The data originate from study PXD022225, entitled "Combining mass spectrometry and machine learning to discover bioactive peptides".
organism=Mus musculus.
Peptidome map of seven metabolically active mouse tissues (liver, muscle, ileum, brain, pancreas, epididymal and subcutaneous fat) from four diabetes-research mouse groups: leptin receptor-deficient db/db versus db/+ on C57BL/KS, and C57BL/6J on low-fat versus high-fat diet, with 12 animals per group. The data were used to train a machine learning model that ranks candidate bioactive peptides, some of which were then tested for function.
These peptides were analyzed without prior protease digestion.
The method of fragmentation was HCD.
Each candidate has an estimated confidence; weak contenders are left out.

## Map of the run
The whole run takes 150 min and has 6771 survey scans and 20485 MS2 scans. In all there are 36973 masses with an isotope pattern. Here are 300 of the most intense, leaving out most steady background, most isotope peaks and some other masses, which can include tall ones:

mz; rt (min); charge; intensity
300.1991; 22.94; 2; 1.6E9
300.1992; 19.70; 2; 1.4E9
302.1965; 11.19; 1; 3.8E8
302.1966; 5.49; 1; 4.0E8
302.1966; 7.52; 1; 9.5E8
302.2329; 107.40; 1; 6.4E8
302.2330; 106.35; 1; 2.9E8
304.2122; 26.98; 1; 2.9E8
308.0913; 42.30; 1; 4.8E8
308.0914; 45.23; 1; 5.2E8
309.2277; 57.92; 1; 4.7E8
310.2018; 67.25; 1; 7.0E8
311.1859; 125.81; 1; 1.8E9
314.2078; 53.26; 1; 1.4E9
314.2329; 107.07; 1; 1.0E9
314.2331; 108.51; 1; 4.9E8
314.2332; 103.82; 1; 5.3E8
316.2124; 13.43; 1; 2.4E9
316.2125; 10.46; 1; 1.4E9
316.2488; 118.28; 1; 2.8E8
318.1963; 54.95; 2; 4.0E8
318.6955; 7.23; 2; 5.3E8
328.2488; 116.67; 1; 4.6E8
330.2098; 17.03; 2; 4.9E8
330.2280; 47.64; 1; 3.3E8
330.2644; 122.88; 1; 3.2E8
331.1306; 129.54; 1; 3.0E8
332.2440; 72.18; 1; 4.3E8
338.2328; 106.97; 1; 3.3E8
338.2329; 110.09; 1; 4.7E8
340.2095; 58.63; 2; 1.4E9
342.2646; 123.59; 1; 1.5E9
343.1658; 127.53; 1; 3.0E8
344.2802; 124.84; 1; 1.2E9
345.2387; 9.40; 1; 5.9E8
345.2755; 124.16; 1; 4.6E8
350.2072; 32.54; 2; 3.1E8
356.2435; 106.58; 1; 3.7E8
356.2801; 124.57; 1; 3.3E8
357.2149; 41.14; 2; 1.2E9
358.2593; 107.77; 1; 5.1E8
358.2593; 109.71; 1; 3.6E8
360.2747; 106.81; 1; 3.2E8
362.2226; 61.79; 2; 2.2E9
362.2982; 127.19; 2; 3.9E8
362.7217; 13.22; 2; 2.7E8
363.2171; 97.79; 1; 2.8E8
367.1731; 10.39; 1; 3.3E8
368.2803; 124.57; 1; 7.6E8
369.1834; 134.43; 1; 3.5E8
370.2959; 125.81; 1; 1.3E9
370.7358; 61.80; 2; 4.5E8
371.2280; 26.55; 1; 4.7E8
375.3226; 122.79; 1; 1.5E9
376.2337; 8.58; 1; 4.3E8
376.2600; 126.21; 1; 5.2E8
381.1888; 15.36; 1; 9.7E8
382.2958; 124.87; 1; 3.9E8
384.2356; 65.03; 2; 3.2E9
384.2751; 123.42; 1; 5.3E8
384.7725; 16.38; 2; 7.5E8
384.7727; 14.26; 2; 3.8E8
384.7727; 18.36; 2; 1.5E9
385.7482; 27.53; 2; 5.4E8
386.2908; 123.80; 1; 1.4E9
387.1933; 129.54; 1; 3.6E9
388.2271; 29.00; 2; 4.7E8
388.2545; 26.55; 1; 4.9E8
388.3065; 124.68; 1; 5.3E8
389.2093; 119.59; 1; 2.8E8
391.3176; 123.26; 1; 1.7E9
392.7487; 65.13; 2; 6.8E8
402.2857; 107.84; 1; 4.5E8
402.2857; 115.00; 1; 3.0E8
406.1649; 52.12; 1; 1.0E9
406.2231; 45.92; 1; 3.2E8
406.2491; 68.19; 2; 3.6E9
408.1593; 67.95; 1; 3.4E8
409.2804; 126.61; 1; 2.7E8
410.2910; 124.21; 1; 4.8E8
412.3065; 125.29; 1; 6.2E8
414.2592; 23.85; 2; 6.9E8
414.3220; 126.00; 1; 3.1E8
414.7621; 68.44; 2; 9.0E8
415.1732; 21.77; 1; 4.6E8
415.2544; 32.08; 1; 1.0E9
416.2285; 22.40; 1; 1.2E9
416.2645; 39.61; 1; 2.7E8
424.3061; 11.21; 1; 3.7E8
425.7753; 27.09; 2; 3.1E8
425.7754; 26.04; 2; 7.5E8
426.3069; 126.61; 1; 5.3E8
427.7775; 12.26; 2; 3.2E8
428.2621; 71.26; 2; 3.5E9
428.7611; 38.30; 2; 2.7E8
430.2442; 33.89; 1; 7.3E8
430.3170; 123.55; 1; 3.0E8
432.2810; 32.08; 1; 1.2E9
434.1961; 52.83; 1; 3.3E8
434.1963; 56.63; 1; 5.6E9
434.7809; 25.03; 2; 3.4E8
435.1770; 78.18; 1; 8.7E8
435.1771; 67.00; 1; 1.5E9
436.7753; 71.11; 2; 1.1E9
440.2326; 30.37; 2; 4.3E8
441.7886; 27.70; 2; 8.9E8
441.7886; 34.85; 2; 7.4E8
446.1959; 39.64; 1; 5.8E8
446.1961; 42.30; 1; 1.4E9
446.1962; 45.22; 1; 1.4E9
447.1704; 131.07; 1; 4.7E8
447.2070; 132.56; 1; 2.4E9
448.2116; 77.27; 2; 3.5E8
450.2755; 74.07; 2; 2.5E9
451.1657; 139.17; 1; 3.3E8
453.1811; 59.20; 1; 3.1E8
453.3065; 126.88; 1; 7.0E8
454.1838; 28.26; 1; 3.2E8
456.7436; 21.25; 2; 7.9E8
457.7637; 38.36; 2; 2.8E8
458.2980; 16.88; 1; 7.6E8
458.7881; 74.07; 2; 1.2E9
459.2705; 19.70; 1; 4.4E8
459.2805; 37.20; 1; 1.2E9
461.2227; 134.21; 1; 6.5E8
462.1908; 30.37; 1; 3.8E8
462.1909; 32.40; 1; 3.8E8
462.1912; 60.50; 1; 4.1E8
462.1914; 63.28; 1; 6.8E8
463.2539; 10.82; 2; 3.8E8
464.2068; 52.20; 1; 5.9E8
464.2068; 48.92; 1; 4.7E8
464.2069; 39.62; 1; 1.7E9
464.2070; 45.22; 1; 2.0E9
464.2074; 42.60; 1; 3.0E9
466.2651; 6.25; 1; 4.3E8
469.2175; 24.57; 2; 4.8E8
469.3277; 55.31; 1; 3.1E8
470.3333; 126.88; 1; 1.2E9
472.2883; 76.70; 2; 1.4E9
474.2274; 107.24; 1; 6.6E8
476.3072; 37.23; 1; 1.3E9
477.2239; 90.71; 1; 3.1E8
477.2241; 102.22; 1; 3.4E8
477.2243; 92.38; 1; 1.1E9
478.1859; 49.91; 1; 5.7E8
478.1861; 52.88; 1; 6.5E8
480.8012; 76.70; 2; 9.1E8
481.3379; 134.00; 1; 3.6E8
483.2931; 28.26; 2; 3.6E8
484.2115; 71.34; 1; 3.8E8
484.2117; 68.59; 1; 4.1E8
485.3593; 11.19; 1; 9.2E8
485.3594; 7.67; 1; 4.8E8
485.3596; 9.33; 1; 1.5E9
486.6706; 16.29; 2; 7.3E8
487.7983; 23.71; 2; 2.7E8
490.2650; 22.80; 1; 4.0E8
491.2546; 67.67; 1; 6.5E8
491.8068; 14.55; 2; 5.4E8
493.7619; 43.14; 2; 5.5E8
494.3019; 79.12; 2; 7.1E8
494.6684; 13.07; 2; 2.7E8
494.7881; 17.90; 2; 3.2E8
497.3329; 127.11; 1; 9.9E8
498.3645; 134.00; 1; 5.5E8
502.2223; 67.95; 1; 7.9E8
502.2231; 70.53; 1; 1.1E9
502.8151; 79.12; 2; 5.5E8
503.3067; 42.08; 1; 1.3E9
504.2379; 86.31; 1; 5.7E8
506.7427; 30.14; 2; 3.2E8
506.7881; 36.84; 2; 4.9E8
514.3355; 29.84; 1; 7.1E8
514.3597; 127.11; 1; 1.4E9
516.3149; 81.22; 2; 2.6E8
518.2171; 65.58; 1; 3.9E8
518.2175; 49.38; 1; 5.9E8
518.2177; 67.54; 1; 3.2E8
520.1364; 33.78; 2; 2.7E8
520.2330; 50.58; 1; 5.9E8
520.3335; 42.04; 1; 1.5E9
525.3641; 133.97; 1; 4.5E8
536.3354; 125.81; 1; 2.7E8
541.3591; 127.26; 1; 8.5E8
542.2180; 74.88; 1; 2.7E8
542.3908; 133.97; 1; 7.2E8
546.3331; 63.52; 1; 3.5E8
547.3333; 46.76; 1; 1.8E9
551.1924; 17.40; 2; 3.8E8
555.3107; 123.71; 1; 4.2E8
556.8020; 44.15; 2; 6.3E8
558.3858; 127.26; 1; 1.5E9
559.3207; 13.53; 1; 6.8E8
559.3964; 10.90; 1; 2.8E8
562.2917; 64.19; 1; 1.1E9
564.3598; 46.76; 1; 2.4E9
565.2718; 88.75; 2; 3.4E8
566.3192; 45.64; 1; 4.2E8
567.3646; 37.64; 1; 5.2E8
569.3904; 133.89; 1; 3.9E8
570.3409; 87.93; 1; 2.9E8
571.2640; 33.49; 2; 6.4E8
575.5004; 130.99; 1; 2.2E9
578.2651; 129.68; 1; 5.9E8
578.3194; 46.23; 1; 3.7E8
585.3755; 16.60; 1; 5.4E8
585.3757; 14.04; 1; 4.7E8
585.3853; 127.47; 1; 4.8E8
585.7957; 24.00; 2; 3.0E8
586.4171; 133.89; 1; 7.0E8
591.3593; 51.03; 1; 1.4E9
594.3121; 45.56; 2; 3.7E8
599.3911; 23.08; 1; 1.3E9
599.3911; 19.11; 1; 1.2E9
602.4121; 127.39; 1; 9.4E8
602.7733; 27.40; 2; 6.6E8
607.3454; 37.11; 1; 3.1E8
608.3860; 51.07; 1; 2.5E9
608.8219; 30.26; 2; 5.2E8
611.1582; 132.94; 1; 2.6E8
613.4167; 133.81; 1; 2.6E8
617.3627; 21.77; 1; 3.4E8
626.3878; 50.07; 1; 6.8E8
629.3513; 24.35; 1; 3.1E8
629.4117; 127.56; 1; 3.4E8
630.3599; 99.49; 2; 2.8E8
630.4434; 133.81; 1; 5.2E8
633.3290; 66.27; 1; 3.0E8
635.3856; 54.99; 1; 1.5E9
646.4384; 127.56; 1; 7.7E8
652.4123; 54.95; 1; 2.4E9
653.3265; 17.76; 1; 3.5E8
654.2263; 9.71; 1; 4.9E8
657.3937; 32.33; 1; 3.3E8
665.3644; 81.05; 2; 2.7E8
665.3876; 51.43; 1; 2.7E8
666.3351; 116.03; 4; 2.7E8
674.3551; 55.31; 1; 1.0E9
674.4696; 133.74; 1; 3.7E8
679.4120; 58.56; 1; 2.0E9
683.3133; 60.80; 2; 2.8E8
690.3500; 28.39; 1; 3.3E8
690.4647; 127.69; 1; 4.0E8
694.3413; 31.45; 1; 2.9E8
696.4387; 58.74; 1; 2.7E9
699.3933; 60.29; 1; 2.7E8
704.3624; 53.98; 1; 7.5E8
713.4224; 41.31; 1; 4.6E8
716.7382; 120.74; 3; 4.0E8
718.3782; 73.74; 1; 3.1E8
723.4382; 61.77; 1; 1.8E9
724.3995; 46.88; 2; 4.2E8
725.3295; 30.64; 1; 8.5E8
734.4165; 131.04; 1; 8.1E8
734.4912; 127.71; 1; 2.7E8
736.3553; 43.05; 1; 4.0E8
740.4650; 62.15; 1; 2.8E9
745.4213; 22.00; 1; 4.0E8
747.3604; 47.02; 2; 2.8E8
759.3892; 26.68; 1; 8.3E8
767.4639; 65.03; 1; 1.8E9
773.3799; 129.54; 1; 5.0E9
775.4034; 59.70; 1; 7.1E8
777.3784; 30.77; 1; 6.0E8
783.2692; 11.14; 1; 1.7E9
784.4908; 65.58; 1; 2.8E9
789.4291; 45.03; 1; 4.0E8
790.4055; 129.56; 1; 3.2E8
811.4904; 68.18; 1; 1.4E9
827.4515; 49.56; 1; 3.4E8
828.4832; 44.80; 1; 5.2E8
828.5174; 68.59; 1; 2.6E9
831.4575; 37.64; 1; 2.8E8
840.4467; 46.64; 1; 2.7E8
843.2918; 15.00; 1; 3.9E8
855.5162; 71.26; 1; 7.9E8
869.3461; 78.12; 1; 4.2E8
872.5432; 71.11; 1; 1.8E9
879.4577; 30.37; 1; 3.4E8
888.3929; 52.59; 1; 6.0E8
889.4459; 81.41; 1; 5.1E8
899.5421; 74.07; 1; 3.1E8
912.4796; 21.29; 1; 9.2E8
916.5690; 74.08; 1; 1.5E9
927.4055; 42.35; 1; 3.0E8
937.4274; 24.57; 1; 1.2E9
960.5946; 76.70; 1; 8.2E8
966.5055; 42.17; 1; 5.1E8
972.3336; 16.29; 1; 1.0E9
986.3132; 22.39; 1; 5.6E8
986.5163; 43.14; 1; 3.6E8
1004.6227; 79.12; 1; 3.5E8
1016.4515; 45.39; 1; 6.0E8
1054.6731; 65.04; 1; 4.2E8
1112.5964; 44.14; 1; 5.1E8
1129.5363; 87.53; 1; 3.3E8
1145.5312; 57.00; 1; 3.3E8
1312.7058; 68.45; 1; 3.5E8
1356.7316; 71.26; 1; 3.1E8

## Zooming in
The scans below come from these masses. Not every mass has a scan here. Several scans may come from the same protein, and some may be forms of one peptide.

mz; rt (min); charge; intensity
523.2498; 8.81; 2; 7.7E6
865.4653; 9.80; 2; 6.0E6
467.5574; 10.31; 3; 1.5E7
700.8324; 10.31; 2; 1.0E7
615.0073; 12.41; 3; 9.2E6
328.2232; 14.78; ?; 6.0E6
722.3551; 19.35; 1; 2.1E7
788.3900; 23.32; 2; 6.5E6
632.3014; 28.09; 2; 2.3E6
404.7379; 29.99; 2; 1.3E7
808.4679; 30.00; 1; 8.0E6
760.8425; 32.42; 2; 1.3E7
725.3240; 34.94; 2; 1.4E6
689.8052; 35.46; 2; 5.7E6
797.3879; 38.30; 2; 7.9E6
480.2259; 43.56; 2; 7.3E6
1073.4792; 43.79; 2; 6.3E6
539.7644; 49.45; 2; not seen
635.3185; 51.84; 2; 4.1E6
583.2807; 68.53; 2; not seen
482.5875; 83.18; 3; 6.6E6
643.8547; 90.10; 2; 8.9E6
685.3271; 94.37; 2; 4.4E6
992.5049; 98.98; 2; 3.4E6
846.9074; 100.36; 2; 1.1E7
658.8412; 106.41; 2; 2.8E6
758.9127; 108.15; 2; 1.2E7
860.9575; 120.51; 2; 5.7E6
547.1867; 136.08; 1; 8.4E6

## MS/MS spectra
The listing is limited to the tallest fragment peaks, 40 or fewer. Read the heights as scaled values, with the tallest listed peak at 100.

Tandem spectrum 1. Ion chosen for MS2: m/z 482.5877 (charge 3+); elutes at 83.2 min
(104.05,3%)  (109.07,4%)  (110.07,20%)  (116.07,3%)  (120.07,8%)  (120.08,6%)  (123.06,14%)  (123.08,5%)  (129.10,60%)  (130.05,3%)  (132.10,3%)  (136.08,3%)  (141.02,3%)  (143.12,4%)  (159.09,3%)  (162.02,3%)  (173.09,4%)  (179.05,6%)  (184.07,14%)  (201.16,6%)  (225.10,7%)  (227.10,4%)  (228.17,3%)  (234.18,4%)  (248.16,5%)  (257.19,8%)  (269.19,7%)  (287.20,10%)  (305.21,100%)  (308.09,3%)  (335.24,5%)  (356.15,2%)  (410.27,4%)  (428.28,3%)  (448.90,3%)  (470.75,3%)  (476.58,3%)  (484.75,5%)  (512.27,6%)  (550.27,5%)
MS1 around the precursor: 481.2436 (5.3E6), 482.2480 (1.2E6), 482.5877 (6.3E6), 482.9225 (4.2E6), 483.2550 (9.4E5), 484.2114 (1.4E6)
Annotated peaks:
- y1, 120.07
- y2, 248.16
- b2, 225.10
- b8++, 484.75
- b9++, 550.27
- y2-NH3++, 116.07
- parent-H2O+++, 476.58
- imm(M), 104.05
- imm(H), 110.07
- imm(F), 120.08
Candidate: HSFKPEELMVKT
P(correct): 70%

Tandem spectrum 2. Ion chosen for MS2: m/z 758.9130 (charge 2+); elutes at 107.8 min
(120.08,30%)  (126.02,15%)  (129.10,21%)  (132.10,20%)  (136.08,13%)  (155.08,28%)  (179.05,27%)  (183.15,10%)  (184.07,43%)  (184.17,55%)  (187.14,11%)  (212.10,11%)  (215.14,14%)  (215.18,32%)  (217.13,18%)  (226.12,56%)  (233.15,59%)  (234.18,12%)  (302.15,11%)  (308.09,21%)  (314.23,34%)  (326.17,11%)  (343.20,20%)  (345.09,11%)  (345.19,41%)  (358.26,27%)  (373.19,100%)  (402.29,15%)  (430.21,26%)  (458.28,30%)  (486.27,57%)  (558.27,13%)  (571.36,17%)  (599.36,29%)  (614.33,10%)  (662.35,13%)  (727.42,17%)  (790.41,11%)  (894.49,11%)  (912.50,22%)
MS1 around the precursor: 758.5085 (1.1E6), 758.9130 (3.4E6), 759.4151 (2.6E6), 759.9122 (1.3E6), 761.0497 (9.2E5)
Annotated peaks:
- y1, 132.10
- y2, 233.15
- y6, 662.35
- y8, 790.41
- b2, 155.08
- b3, 226.12
- b4, 373.19
- b5, 486.27
- b6, 599.36
- b8, 727.42
- b11, 912.50
- y2-H2O, 215.14
- y3-H2O, 343.20
- b11-H2O, 894.49
- a4, 345.19
- a5, 458.28
- a6, 571.36
- int. GPF, 302.15
- int. GPFQ, 430.21
- imm(F), 120.08
Candidate: PGAFILGAGAGPFQTL
P(correct): 99%

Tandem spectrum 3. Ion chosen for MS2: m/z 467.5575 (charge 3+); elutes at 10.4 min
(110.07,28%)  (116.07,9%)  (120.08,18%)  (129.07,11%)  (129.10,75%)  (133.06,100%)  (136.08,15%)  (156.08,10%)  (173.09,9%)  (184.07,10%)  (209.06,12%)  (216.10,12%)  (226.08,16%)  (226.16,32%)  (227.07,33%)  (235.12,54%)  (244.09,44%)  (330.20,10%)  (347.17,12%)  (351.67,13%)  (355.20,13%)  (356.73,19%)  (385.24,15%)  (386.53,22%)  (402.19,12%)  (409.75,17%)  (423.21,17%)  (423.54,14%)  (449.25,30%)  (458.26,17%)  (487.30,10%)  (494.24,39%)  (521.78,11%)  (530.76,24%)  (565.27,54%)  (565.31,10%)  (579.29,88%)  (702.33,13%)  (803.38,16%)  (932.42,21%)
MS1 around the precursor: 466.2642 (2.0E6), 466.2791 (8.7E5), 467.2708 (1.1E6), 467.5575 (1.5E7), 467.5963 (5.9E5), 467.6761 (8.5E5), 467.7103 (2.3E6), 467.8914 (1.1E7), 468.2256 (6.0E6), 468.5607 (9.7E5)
Annotated peaks:
- y3, 347.17
- y4, 494.24
- y5, 565.27
- y6, 702.33
- y6++, 351.67
- y7, 803.38
- y7++, 402.19
- y8, 932.42
- y9++, 530.76
- y10++, 579.29
- y10+++, 386.53
- b2, 244.09
- b2-H2O, 226.08
- b2-NH3, 227.07
- a2, 216.10
- int. PK, 226.16
- int. PKE, 355.20
- imm(H), 110.07
- imm(F), 120.08
Candidate: DQPKETHAFGRD
P(correct): 99%

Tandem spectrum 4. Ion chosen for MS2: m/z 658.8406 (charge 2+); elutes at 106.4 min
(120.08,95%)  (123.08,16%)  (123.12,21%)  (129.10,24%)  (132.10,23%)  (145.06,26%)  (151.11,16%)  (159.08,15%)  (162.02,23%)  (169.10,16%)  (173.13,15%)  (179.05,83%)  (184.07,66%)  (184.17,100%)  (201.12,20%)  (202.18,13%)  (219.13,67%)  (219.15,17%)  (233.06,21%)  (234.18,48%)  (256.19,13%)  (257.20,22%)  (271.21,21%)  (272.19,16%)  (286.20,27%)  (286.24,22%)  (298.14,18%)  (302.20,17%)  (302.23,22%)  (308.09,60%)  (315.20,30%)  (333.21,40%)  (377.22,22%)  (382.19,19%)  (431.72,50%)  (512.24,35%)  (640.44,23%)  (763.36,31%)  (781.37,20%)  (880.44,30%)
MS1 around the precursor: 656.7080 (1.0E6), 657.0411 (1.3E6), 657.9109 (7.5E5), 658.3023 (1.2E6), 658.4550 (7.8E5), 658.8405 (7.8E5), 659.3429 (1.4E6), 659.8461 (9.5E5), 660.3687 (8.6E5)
Annotated peaks:
- y1, 132.10
- y2, 219.13
- b2, 169.10
- b3, 298.14
- b5, 512.24
- b8, 781.37
- b9, 880.44
- y2-H2O, 201.12
- b8-H2O, 763.36
- imm(F), 120.08
Candidate: PAEVDPATVFASL
P(correct): 99%

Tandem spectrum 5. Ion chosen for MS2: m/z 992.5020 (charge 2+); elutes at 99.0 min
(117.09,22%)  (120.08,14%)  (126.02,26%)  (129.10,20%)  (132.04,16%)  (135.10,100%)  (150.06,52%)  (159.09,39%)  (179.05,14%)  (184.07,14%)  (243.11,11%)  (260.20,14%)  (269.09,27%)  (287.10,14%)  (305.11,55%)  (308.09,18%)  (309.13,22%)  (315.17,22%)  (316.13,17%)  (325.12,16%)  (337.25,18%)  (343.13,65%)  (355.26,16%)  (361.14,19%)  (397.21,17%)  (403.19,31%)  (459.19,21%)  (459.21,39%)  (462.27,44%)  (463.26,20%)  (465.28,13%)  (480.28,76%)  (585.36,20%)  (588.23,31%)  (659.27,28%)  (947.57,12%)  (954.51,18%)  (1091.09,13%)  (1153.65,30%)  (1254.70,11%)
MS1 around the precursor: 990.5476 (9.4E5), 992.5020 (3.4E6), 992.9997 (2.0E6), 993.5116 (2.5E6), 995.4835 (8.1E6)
Annotated peaks:
- y2, 260.20
- y5, 585.36
- y11, 1153.65
- y12, 1254.70
- b3, 459.19
- b4, 588.23
- b5, 659.27
- imm(W), 159.09
Candidate: (ac)-TEWEAATPAVAETPDIKL
P(correct): 90%

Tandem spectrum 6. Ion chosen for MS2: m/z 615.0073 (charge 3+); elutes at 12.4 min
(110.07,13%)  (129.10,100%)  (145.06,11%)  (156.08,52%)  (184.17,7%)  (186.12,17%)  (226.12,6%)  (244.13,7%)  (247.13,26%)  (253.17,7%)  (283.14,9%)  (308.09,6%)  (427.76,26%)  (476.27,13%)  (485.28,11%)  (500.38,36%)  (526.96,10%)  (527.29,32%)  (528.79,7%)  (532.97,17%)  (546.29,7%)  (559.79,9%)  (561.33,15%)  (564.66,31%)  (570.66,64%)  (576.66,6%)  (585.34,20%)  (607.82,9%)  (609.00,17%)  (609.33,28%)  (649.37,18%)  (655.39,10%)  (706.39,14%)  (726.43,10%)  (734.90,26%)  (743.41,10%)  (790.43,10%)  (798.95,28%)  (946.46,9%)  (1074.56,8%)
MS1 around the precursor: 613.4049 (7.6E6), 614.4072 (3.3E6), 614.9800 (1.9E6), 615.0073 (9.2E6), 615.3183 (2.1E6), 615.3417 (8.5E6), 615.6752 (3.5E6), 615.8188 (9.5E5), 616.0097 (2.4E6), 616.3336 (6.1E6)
Annotated peaks:
- y2, 247.13
- y5, 546.29
- b4, 527.29
- b5, 655.39
- b6, 726.43
- b7++, 427.76
- b8++, 485.28
- b9++, 528.79
- b10++, 585.34
- b11++, 649.37
- b12++, 706.39
- b13++, 734.90
- b14++, 798.95
- b2-NH3, 253.17
- b8-H2O++, 476.27
- b14-NH3++, 790.43
- parent-H2O+++, 609.00
- parent-NH3+++, 609.33
- int. GK, 186.12
- int. KD, 244.13
Candidate: IRQEKAKDSLQNGKLD
P(correct): 99%

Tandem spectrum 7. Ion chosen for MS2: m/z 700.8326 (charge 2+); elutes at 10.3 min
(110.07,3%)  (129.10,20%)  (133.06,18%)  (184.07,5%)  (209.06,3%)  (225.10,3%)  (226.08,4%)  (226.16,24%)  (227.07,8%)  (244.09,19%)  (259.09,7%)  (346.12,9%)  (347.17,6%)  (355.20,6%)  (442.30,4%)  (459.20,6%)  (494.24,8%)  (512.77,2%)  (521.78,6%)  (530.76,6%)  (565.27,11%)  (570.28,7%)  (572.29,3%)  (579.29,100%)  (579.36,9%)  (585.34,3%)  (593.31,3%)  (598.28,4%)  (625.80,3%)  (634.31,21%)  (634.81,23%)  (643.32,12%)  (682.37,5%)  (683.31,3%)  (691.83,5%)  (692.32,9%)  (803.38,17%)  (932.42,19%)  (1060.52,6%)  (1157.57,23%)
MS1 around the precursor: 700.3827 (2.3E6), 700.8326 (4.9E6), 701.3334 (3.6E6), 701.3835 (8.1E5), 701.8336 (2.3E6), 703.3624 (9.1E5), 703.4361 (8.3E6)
Same neutral mass as scan 3, at another charge and at about the same time. The peaks in common include scan 3's b2, y3, y4, y5, y7, y8, y9++ and y10++.
Annotated peaks:
- y3, 347.17
- y4, 494.24
- y5, 565.27
- y7, 803.38
- y8, 932.42
- y9, 1060.52
- y9++, 530.76
- y10, 1157.57
- y10++, 579.29
- y11++, 643.32
- b2, 244.09
- b5, 598.28
- b11++, 634.31
- y10-H2O++, 570.28
- y11-NH3++, 634.81
- b2-H2O, 226.08
- b2-NH3, 227.07
- b11-NH3++, 625.80
- parent-H2O++, 691.83
- parent-NH3++, 692.32
- int. PK, 226.16
- int. PKE, 355.20
- int. PKETH, 593.31
- imm(H), 110.07
Candidate: DQPKETHAFGRD
P(correct): 99%

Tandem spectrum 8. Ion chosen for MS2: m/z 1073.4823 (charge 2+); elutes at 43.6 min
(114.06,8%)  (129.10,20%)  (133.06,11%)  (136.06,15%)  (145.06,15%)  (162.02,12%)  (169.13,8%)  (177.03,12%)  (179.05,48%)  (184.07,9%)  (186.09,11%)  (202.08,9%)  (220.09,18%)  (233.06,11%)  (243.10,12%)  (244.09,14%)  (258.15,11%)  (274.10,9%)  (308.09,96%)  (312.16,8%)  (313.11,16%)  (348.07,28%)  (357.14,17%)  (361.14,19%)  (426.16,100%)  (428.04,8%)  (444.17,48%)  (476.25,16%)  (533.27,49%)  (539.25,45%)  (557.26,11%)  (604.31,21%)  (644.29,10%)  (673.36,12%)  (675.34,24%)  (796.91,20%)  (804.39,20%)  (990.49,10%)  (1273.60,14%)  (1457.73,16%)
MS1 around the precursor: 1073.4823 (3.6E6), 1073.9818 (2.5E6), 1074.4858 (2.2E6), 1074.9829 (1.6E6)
Annotated peaks:
- y1, 133.06
- y2, 220.09
- y5, 533.27
- y6, 604.31
- y7, 675.34
- y8, 804.39
- y10, 990.49
- y13, 1273.60
- b1, 114.06
- b2, 243.10
- b3, 357.14
- b4, 444.17
- b5, 557.26
- b6, 644.29
- y2-H2O, 202.08
- y3-NH3, 274.10
- b4-H2O, 426.16
- b5-H2O, 539.25
- int. NA, 186.09
- int. EN, 244.09
Candidate: (ac)-AENSLSDGGPADSVEAAKNASN
P(correct): 99%

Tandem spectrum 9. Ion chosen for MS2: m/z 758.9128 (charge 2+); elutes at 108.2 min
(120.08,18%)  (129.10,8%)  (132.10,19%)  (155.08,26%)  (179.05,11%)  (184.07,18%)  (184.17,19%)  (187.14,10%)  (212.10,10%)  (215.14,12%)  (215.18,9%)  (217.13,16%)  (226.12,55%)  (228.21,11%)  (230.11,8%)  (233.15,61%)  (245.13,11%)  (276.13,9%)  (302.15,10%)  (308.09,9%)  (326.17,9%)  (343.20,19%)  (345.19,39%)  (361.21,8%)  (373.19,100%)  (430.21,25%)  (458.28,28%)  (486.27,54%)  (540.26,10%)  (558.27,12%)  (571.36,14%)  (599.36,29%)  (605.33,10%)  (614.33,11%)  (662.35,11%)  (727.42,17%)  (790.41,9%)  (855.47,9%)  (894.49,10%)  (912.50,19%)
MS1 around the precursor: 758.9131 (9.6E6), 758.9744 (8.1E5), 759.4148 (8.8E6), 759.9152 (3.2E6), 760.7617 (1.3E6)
The same precursor as scan 2 and at about the same time. The peaks in common include scan 2's b5, b6, b8, b11, y1, y2, y6 and y8.
Annotated peaks:
- y1, 132.10
- y2, 233.15
- y3, 361.21
- y5, 605.33
- y6, 662.35
- y8, 790.41
- b2, 155.08
- b3, 226.12
- b4, 373.19
- b5, 486.27
- b6, 599.36
- b8, 727.42
- b10, 855.47
- b11, 912.50
- y2-H2O, 215.14
- y3-H2O, 343.20
- b11-H2O, 894.49
- a4, 345.19
- a5, 458.28
- a6, 571.36
- int. QT-H2O, 212.10
- int. PF-CO, 217.13
- int. QT, 230.11
- int. PF, 245.13
- int. FQ, 276.13
- int. GPF, 302.15
- int. GPFQ, 430.21
- imm(F), 120.08
Candidate: PGAFILGAGAGPFQTL
P(correct): 99%

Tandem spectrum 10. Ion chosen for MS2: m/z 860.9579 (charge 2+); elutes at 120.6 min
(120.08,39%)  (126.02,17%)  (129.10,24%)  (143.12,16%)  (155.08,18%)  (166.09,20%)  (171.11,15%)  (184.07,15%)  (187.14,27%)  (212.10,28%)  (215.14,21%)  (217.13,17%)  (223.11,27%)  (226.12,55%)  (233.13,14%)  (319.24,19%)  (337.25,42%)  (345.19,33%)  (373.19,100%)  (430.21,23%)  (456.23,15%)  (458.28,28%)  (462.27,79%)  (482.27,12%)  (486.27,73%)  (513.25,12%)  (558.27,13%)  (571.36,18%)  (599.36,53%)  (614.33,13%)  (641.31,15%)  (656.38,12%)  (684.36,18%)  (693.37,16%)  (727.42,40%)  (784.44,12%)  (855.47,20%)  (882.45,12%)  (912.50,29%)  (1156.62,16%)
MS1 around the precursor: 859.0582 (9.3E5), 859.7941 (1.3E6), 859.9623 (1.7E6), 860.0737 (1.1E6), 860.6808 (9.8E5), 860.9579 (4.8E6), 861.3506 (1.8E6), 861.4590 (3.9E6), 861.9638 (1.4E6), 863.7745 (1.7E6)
Against scan 2, the neutral mass is about 204.09 Da heavier. Shared peaks include scan 2's b2, b3, b4, b5, b6, b8 and b11.
Annotated peaks:
- y1, 166.09
- y2, 223.11
- b2, 155.08
- b3, 226.12
- b4, 373.19
- b5, 486.27
- b6, 599.36
- b7, 656.38
- b8, 727.42
- b9, 784.44
- b10, 855.47
- b11, 912.50
- b13, 1156.62
- a4, 345.19
- a5, 458.28
- a6, 571.36
- int. LG-CO, 143.12
- int. LG, 171.11
- int. TL-CO, 187.14
- int. TL, 215.14
- int. GPFQ, 430.21
- imm(F), 120.08
Candidate: PGAFILGAGAGPFQTLGF
P(correct): 99%

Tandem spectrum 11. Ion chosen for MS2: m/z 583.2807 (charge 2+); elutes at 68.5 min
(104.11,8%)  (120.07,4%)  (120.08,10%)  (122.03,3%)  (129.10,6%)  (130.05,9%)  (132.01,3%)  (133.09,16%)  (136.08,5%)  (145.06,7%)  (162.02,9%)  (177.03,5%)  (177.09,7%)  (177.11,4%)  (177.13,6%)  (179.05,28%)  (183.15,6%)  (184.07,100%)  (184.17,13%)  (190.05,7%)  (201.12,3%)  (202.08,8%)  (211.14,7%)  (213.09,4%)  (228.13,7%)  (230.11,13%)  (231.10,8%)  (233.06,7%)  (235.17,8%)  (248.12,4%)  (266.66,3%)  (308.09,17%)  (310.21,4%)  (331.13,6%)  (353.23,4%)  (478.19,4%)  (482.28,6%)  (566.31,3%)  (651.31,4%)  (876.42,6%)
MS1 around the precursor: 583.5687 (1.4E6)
Annotated peaks:
- y1, 120.07
- y2, 248.12
- b2, 202.08
- b3, 331.13
- b4, 478.19
- y2-H2O, 230.11
- y2-NH3, 231.10
- b2-H2O, 184.07
- int. PI-CO, 183.15
- int. PI, 211.14
- int. VQ, 228.13
- int. PIV, 310.21
- imm(F), 120.08
Candidate: NSEFMPIVQT
P(correct): 90%

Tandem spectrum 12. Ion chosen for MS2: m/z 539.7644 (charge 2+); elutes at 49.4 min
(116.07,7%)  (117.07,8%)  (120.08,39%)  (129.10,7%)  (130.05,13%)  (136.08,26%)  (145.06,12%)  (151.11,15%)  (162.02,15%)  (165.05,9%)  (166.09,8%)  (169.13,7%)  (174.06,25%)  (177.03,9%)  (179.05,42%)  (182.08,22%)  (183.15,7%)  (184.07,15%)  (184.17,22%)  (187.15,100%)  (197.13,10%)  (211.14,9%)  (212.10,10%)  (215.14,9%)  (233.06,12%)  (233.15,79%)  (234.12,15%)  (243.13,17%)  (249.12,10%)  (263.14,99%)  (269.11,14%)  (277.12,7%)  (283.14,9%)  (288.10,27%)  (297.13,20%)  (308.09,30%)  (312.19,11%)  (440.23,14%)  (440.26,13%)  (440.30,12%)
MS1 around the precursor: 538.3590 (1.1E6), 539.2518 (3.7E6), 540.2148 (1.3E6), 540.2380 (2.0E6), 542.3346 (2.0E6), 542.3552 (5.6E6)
Annotated peaks:
- y1, 182.08
- y2, 269.11
- b2, 212.10
- b3, 283.14
- imm(Y), 136.08
Candidate: NPALPPGYSY
P(correct): 90%

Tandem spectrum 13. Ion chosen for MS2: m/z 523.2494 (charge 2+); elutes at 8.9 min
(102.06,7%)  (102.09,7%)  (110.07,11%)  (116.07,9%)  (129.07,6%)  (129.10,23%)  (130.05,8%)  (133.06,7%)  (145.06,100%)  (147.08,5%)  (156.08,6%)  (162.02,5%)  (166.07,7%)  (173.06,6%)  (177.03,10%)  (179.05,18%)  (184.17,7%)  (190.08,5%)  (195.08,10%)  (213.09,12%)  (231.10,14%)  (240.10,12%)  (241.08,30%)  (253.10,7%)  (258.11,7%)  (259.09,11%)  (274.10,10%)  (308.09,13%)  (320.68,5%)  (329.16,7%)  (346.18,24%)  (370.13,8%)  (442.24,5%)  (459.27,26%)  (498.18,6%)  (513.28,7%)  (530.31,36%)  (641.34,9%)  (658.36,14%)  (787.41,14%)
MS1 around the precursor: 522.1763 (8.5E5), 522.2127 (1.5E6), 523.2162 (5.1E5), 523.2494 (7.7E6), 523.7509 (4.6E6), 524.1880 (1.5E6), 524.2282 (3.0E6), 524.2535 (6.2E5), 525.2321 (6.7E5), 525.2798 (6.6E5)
Annotated peaks:
- y1, 133.06
- y2, 190.08
- y3, 346.18
- y4, 459.27
- y5, 530.31
- y6, 658.36
- y7, 787.41
- b2, 259.09
- y2-NH3, 173.06
- y3-NH3, 329.16
- y4-NH3, 442.24
- y5-NH3, 513.28
- y6-NH3, 641.34
- b2-H2O, 241.08
- b3-H2O, 370.13
- b4-H2O, 498.18
- a1, 102.06
- a2, 231.10
- int. EQ-H2O, 240.10
- int. EQ, 258.11
Candidate: EEEQALRGN
P(correct): 99%

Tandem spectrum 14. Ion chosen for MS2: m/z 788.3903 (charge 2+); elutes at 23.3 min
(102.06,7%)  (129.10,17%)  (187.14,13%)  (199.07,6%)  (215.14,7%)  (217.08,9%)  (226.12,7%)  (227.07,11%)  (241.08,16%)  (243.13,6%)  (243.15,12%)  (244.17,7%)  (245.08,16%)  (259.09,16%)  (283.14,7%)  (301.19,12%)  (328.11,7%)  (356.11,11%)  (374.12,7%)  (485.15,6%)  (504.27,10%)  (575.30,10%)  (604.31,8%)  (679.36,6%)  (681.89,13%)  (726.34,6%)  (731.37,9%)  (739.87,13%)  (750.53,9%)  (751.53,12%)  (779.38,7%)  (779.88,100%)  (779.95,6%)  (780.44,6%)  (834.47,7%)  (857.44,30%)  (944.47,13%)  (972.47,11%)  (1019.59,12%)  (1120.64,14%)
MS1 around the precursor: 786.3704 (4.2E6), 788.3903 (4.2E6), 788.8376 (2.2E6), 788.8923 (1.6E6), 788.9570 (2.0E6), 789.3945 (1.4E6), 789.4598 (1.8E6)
Annotated peaks:
- y5, 604.31
- b10, 972.47
- a1, 102.06
- parent-H2O++, 779.38
- parent-NH3++, 779.88
Candidate: (ac)-SVSARSAAAEERSVN
P(correct): 60%
Also possible: SEESLNRGQASREL (5%)
Looks chimeric with: TLNKTGKAVSYLGPK (2+), giving b2 215.14, y2 244.17, y3 301.19, y8 834.47, y10 1019.59, y11 1120.64

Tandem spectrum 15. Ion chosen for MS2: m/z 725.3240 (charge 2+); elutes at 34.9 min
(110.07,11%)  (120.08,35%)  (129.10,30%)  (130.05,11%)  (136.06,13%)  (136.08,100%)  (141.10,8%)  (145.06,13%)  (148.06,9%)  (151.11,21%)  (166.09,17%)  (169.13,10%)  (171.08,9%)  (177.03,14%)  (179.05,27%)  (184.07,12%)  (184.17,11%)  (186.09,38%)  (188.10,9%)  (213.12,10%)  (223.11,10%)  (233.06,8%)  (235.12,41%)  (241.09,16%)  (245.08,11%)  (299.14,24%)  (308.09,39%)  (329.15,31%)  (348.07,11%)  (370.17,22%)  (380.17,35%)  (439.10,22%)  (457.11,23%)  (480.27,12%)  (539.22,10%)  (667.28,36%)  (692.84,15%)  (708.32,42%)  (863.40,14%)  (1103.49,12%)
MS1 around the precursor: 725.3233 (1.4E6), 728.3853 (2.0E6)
Annotated peaks:
- y1, 166.09
- y2, 329.15
- b5, 539.22
- b6, 667.28
- b8, 863.40
- b11-H2O, 1103.49
- imm(H), 110.07
- imm(F), 120.08
- imm(Y), 136.08
Candidate: ASEHNQPVNGSYF
P(correct): 90%

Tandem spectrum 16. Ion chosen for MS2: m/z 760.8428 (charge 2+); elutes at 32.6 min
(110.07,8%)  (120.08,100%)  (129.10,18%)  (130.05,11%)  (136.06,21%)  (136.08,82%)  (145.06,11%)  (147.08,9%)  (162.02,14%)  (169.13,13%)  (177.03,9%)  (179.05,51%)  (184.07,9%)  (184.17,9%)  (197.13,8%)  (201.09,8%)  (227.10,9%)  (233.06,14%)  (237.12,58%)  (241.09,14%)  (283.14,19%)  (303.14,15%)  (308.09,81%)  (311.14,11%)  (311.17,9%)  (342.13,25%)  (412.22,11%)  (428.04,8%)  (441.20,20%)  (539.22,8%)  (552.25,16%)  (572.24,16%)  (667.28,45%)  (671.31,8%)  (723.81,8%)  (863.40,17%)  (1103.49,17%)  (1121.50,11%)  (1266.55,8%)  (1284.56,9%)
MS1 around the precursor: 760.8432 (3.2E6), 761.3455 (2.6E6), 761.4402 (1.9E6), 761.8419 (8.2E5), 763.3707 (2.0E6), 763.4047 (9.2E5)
Relative to scan 15, the neutral mass is about 71.04 Da heavier. Recurring here: that scan's b5, b6 and b8. Shifted by that mass: scan 15's y1 to 237.12 (y2 here).
Annotated peaks:
- y2, 237.12
- b5, 539.22
- b6, 667.28
- b8, 863.40
- b11, 1121.50
- b12, 1284.56
- b11-H2O, 1103.49
- b11-H2O++, 552.25
- b12-H2O, 1266.55
- int. GS, 145.06
- int. PV-CO, 169.13
- int. PV, 197.13
- int. YF-CO, 283.14
- int. YF, 311.14
- int. PVN, 311.17
- imm(H), 110.07
- imm(F), 120.08
- imm(Y), 136.08
Candidate: ASEHNQPVNGSYFA
P(correct): 90%

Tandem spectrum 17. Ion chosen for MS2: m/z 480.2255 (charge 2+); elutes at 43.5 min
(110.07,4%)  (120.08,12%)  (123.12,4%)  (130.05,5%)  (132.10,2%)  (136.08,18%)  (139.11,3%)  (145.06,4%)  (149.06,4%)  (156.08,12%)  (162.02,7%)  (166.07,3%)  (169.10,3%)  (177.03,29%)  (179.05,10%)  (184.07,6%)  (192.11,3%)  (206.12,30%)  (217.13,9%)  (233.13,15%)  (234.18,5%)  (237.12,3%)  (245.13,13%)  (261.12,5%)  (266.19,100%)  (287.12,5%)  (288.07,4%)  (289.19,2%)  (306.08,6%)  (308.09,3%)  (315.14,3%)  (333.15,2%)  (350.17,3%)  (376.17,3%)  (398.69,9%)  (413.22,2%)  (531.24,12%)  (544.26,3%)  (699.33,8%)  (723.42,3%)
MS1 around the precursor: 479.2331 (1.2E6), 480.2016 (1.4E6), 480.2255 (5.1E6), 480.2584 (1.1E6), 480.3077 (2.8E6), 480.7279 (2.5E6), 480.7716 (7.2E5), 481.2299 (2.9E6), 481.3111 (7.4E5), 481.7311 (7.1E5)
Annotated peaks:
- y1, 156.08
- y2, 287.12
- y4, 531.24
- y6, 699.33
- y6++, 350.17
- y7++, 398.69
- b2, 261.12
- a2, 233.13
- int. PFM, 376.17
- int. PAPF, 413.22
- int. PAPFM, 544.26
- imm(H), 110.07
- imm(F), 120.08
- imm(Y), 136.08
Candidate: YPPAPFMH
P(correct): 99%

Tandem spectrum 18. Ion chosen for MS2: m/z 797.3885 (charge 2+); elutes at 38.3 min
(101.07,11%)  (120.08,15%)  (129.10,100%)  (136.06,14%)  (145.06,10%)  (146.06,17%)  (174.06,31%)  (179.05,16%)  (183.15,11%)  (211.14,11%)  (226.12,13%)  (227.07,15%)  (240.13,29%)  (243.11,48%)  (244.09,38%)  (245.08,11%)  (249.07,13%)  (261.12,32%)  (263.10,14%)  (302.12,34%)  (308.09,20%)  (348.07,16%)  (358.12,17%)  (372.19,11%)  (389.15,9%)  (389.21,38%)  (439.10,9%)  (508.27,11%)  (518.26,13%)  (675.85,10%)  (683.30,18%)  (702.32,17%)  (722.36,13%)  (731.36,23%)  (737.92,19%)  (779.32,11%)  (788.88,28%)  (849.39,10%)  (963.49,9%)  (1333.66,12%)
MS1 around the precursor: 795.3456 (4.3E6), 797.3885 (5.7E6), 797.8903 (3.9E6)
Annotated peaks:
- y2, 261.12
- y3, 389.21
- y4, 518.26
- y8, 963.49
- b1, 174.06
- b2, 302.12
- b3, 389.15
- b6, 702.32
- b7, 849.39
- b11, 1333.66
- b12++, 731.36
- y2-H2O, 243.11
- y2-NH3, 244.09
- y3-NH3, 372.19
- b12-H2O++, 722.36
- a1, 146.06
- parent-NH3++, 788.88
- imm(Q), 101.07
- imm(F), 120.08
Candidate: (ac)-MQSNKAFNLEKQN
P(correct): 99%

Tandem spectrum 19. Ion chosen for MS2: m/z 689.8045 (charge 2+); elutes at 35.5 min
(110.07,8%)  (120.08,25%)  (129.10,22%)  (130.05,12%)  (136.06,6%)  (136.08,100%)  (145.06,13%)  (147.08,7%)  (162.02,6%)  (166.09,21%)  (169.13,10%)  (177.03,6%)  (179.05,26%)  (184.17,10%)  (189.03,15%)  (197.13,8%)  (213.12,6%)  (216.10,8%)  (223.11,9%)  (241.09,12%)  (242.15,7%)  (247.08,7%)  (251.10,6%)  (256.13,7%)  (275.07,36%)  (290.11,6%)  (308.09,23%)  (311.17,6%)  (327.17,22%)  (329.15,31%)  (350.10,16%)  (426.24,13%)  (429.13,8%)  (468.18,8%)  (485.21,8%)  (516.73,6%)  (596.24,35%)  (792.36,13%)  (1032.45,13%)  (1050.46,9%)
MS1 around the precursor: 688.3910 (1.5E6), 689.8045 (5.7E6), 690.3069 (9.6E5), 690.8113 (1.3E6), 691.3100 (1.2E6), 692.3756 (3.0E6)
Relative to scan 15, this peptide measures about 71.04 Da lighter. The peaks in common include that scan's y1 and y2. Shifted by that mass: that scan's b5 to 468.18 (b4 here), b6 to 596.24 (b5 here), b8 to 792.36 (b7 here).
Annotated peaks:
- y1, 166.09
- y2, 329.15
- b4, 468.18
- b5, 596.24
- b7, 792.36
- b10, 1050.46
- b10-H2O, 1032.45
- b10-H2O++, 516.73
- int. GS, 145.06
- int. PV-CO, 169.13
- int. PV, 197.13
- int. SY-CO, 223.11
- int. SY, 251.10
- int. PVN, 311.17
- imm(H), 110.07
- imm(F), 120.08
- imm(Y), 136.08
Candidate: SEHNQPVNGSYF
P(correct): 90%

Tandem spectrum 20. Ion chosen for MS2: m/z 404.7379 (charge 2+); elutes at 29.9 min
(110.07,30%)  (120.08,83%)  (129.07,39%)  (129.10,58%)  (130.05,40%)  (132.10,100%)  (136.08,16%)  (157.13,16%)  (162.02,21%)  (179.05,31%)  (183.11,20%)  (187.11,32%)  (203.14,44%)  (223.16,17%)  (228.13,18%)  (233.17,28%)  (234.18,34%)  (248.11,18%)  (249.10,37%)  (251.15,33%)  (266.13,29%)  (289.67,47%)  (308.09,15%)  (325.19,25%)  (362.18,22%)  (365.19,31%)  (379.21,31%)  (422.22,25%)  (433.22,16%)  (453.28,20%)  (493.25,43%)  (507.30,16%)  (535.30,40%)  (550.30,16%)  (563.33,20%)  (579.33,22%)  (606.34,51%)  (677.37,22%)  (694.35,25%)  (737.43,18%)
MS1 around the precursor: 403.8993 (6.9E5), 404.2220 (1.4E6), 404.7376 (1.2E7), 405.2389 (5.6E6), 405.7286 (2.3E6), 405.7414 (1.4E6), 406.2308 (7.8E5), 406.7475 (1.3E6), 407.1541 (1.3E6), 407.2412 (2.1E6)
Annotated peaks:
- y1, 132.10
- y2, 203.14
- y4, 453.28
- y7, 737.43
- b2, 129.07
- b3, 228.13
- b5, 493.25
- b6, 606.34
- b7, 677.37
- int. VQH, 365.19
- int. QHI, 379.21
- int. GVQH, 422.22
- imm(H), 110.07
Candidate: AGVQHIAL
P(correct): 99%

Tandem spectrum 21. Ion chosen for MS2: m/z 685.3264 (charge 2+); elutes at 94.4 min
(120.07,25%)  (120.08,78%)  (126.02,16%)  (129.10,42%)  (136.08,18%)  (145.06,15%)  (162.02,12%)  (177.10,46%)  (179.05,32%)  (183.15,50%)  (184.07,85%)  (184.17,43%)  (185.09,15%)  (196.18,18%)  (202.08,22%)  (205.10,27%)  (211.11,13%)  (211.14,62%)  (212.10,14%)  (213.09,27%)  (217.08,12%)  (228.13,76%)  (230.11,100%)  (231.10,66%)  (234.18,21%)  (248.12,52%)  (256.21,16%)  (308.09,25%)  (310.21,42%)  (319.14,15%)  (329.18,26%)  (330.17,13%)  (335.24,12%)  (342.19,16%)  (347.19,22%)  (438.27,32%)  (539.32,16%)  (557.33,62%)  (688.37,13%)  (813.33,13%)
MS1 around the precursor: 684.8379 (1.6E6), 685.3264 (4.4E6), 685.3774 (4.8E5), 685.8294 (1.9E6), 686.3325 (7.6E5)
Annotated peaks:
- y1, 120.07
- y2, 248.12
- y3, 347.19
- y5, 557.33
- y6, 688.37
- b2, 205.10
- b3, 319.14
- b7, 813.33
- y2-H2O, 230.11
- y2-NH3, 231.10
- y3-H2O, 329.18
- y3-NH3, 330.17
- y5-H2O, 539.32
- a2, 177.10
- int. PI-CO, 183.15
- int. NS-H2O, 184.07
- int. NS, 202.08
- int. PI, 211.14
- int. SE, 217.08
- int. VQ, 228.13
- int. PIV, 310.21
- int. MPI, 342.19
- int. PIVQ, 438.27
- imm(F), 120.08
Candidate: GFNSEFMPIVQT
P(correct): 99%

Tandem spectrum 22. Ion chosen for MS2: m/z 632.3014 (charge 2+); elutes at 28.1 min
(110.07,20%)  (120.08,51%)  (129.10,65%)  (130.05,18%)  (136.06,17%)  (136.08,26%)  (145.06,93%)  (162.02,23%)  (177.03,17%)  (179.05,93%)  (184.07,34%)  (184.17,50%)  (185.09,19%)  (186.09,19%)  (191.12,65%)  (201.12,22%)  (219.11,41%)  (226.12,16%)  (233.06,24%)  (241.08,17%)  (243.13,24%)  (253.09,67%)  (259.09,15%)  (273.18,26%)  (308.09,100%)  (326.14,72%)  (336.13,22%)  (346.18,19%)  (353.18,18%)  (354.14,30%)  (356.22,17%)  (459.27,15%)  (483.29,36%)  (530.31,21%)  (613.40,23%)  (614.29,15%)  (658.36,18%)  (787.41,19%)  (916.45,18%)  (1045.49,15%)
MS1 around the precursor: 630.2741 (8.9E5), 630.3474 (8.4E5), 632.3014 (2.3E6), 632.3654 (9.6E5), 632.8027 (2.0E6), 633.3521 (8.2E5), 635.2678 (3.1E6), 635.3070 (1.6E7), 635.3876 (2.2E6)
Relative to scan 13, the neutral mass is about 218.10 Da heavier. The peaks in common include scan 13's y3, y4, y5, y6 and y7.
Annotated peaks:
- y3, 346.18
- y4, 459.27
- y5, 530.31
- y6, 658.36
- y7, 787.41
- y8, 916.45
- y9, 1045.49
- b2, 219.11
- a2, 191.12
- imm(F), 120.08
Candidate: AFEEEQALRGN
P(correct): 99%

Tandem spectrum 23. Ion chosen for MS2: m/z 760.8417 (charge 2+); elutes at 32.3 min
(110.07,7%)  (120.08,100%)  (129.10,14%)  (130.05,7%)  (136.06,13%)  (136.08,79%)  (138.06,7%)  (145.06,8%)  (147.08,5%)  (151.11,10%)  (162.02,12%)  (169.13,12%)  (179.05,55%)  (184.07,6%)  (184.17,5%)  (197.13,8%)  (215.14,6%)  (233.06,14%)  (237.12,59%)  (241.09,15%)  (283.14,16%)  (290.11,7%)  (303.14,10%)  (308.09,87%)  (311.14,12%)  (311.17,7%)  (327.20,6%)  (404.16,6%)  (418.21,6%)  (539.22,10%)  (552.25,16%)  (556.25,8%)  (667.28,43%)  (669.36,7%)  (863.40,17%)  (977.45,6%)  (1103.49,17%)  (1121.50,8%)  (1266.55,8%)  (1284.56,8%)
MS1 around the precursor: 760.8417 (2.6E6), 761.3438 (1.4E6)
Same precursor as scan 16 and at about the same time. The peaks in common include that scan's b5, b6, b8, b11, b12 and y2.
Annotated peaks:
- y2, 237.12
- b5, 539.22
- b6, 667.28
- b8, 863.40
- b9, 977.45
- b11, 1121.50
- b12, 1284.56
- b11-H2O, 1103.49
- b11-H2O++, 552.25
- b12-H2O, 1266.55
- int. GS, 145.06
- int. PV-CO, 169.13
- int. PV, 197.13
- int. YF-CO, 283.14
- int. YF, 311.14
- int. PVN, 311.17
- imm(H), 110.07
- imm(F), 120.08
- imm(Y), 136.08
Candidate: ASEHNQPVNGSYFA
P(correct): 90%

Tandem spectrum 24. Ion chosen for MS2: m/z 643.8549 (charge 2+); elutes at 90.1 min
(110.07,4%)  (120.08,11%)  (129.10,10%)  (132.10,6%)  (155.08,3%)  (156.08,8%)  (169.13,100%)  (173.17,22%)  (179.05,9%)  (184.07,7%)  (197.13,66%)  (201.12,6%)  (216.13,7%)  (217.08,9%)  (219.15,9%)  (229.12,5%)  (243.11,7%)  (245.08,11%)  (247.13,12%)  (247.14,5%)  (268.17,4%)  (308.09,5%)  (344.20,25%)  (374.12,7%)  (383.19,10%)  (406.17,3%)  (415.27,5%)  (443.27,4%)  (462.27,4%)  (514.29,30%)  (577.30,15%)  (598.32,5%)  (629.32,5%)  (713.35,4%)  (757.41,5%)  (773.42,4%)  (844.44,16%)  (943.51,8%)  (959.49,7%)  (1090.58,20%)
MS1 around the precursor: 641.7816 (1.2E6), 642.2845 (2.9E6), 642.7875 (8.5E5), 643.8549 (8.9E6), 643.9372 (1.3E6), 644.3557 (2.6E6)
Annotated peaks:
- y1, 132.10
- y2, 247.13
- y5, 514.29
- y6, 629.32
- y7, 757.41
- y8, 844.44
- y9, 943.51
- y10, 1090.58
- b2, 197.13
- b3, 344.20
- b4, 443.27
- b7, 773.42
- y2-H2O, 229.12
- a2, 169.13
- a4, 415.27
- int. PG, 155.08
- int. SK, 216.13
- int. VF-CO, 219.15
- int. VF, 247.14
- int. PGL, 268.17
- int. DPGL, 383.19
- int. FVSK, 462.27
- imm(F), 120.08
Candidate: PVFVSKDPGLDL
P(correct): 99%

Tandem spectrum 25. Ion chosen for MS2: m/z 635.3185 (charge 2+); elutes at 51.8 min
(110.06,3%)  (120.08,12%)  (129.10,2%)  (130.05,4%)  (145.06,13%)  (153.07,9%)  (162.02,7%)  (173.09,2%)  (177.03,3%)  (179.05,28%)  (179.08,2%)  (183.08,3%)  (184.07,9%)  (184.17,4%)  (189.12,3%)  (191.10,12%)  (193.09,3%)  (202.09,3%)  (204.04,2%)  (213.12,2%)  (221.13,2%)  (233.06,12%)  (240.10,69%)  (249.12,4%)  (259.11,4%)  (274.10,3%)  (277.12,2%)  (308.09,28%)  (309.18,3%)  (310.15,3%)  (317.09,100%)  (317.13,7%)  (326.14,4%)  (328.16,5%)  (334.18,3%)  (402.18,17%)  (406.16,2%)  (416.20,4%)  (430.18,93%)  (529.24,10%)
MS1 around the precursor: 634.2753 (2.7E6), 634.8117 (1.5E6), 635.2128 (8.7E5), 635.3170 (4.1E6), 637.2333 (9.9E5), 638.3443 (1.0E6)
Annotated peaks: nothing assigned
Candidate: unknown

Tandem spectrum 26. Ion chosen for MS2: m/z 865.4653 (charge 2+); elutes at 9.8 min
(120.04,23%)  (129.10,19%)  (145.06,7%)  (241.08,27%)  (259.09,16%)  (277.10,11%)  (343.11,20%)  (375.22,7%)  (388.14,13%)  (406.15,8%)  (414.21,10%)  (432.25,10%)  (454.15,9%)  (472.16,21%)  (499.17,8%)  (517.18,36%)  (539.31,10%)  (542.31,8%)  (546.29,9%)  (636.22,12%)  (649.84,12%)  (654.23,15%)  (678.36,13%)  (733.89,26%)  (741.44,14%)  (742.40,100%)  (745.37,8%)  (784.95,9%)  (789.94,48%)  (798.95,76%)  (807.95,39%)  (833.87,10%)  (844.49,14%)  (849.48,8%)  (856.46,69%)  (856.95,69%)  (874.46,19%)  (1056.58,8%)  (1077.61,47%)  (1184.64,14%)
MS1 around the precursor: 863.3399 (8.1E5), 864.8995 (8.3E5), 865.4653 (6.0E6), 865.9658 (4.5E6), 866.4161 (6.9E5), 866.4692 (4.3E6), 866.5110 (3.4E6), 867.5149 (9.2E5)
Relative to scan 6, this peptide measures about 113.08 Da lighter. The peaks in common include scan 6's y5. Shifted by that mass, divided by the ion's charge: that scan's b4 to 414.21 (b3 here), b5 to 542.31 (b4 here), b12++ to 649.84 (b11++ here), b13++ to 678.36 (b12++ here), b14++ to 742.40 (b13++ here).
Annotated peaks:
- y3, 375.22
- y4, 432.25
- y5, 546.29
- y8, 874.46
- b3, 414.21
- b4, 542.31
- b6, 741.44
- b7, 856.46
- b9, 1056.58
- b10, 1184.64
- b11++, 649.84
- b12++, 678.36
- b13++, 742.40
- b14++, 798.95
- b13-NH3++, 733.89
- b14-H2O++, 789.94
- parent-NH3++, 856.95
Candidate: RQEKAKDSLQNGKLD
P(correct): 99%

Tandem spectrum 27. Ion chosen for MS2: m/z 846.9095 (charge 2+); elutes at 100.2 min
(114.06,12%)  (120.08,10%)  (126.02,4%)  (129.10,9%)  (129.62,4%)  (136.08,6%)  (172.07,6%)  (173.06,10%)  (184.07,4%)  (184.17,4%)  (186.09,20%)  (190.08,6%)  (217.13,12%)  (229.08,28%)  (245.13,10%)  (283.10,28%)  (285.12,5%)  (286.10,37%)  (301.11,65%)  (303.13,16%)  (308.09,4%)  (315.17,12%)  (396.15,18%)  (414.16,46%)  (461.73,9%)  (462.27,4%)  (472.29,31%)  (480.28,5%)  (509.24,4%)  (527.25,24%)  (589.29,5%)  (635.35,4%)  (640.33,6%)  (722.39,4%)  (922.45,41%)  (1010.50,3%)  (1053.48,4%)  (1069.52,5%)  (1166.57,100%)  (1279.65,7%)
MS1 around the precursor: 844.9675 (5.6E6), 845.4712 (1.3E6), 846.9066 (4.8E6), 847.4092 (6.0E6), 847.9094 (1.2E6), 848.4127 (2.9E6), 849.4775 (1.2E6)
Annotated peaks:
- y4, 472.29
- y5, 635.35
- y6, 722.39
- y8, 922.45
- y8++, 461.73
- y9, 1069.52
- y10, 1166.57
- y11, 1279.65
- y11++, 640.33
- b1, 114.06
- b2, 229.08
- b3, 286.10
- b4, 414.16
- b5, 527.25
- b4-H2O, 396.15
- b5-H2O, 509.24
- int. DG, 173.06
- int. GQ, 186.09
- int. PF-CO, 217.13
- int. PF, 245.13
- int. DGQ, 301.11
- imm(F), 120.08
- imm(Y), 136.08
Candidate: (ac)-ADGQLPFPCSYPSRL
P(correct): 99%

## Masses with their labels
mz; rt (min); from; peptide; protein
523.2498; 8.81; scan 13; EEEQALRGN; Hpd
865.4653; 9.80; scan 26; RQEKAKDSLQNGKLD; Tlcd4
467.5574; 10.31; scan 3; DQPKETHAFGRD; Ester hydrolase C11orf54 homolog (Q91V76)
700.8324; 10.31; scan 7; DQPKETHAFGRD; Ester hydrolase C11orf54 homolog (Q91V76)
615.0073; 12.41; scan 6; IRQEKAKDSLQNGKLD; Tlcd4
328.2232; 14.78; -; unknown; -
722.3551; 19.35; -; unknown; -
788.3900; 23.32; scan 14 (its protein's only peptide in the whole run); (ac)-SVSARSAAAEERSVN (uncertain); Septin7, if the peptide is right (rests on one peptide)
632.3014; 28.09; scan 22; AFEEEQALRGN; Hpd
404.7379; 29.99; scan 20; AGVQHIAL; Hpd
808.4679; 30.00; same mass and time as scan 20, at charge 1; AGVQHIAL; Hpd
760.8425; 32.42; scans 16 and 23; ASEHNQPVNGSYFA; Ester hydrolase C11orf54 homolog (Q91V76)
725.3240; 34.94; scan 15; ASEHNQPVNGSYF; Ester hydrolase C11orf54 homolog (Q91V76)
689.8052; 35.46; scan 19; SEHNQPVNGSYF; Ester hydrolase C11orf54 homolog (Q91V76)
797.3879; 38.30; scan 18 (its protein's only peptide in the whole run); (ac)-MQSNKAFNLEKQN; Nono (rests on one peptide)
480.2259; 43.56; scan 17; YPPAPFMH; Ubap2l
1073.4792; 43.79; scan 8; (ac)-AENSLSDGGPADSVEAAKNASN; Nap1l4
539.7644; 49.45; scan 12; NPALPPGYSY; Ubap2l
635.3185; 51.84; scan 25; unknown; -
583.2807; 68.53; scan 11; NSEFMPIVQT; Ester hydrolase C11orf54 homolog (Q91V76)
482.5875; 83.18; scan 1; HSFKPEELMVKT (uncertain); Hspb8, if the peptide is right
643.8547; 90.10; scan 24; PVFVSKDPGLDL; Ester hydrolase C11orf54 homolog (Q91V76)
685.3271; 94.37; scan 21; GFNSEFMPIVQT; Ester hydrolase C11orf54 homolog (Q91V76)
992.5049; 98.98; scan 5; (ac)-TEWEAATPAVAETPDIKL; Rps5
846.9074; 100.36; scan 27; (ac)-ADGQLPFPCSYPSRL; Hspb8
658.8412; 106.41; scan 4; PAEVDPATVFASL; Hspb8
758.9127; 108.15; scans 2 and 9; PGAFILGAGAGPFQTL; Ester hydrolase C11orf54 homolog (Q91V76)
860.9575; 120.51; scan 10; PGAFILGAGAGPFQTLGF; Ester hydrolase C11orf54 homolog (Q91V76)
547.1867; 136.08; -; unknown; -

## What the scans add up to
- Scans 2, 3, 7, 9, 10, 11, 15, 16, 19, 21, 23 and 24: 9 peptides of Ester hydrolase C11orf54 homolog (Q91V76). These scans cover residues 90-131, 251-262 and 304-315 of its 315 residues.
- Scans 4 and 27: 2 peptides of Heat shock protein beta-8 (Hspb8, Q9JK92). These scans cover residues 2-16 and 146-158 of its 196 residues. Scan 1 may belong here too.
- Scans 6 and 26: 2 peptides of TLC domain-containing protein 4 (Tlcd4, Q8CGF5). These scans cover residues 261-276 of its 276 residues.
- Scans 12 and 17: 2 peptides of Ubiquitin-associated protein 2-like (Ubap2l, Q80X50). These scans cover residues 919-928 and 1047-1054 of its 1107 residues.
- Scans 13, 20 and 22: 3 peptides of 4-hydroxyphenylpyruvate dioxygenase (Hpd, P49429). These scans cover residues 262-269 and 370-380 of its 393 residues.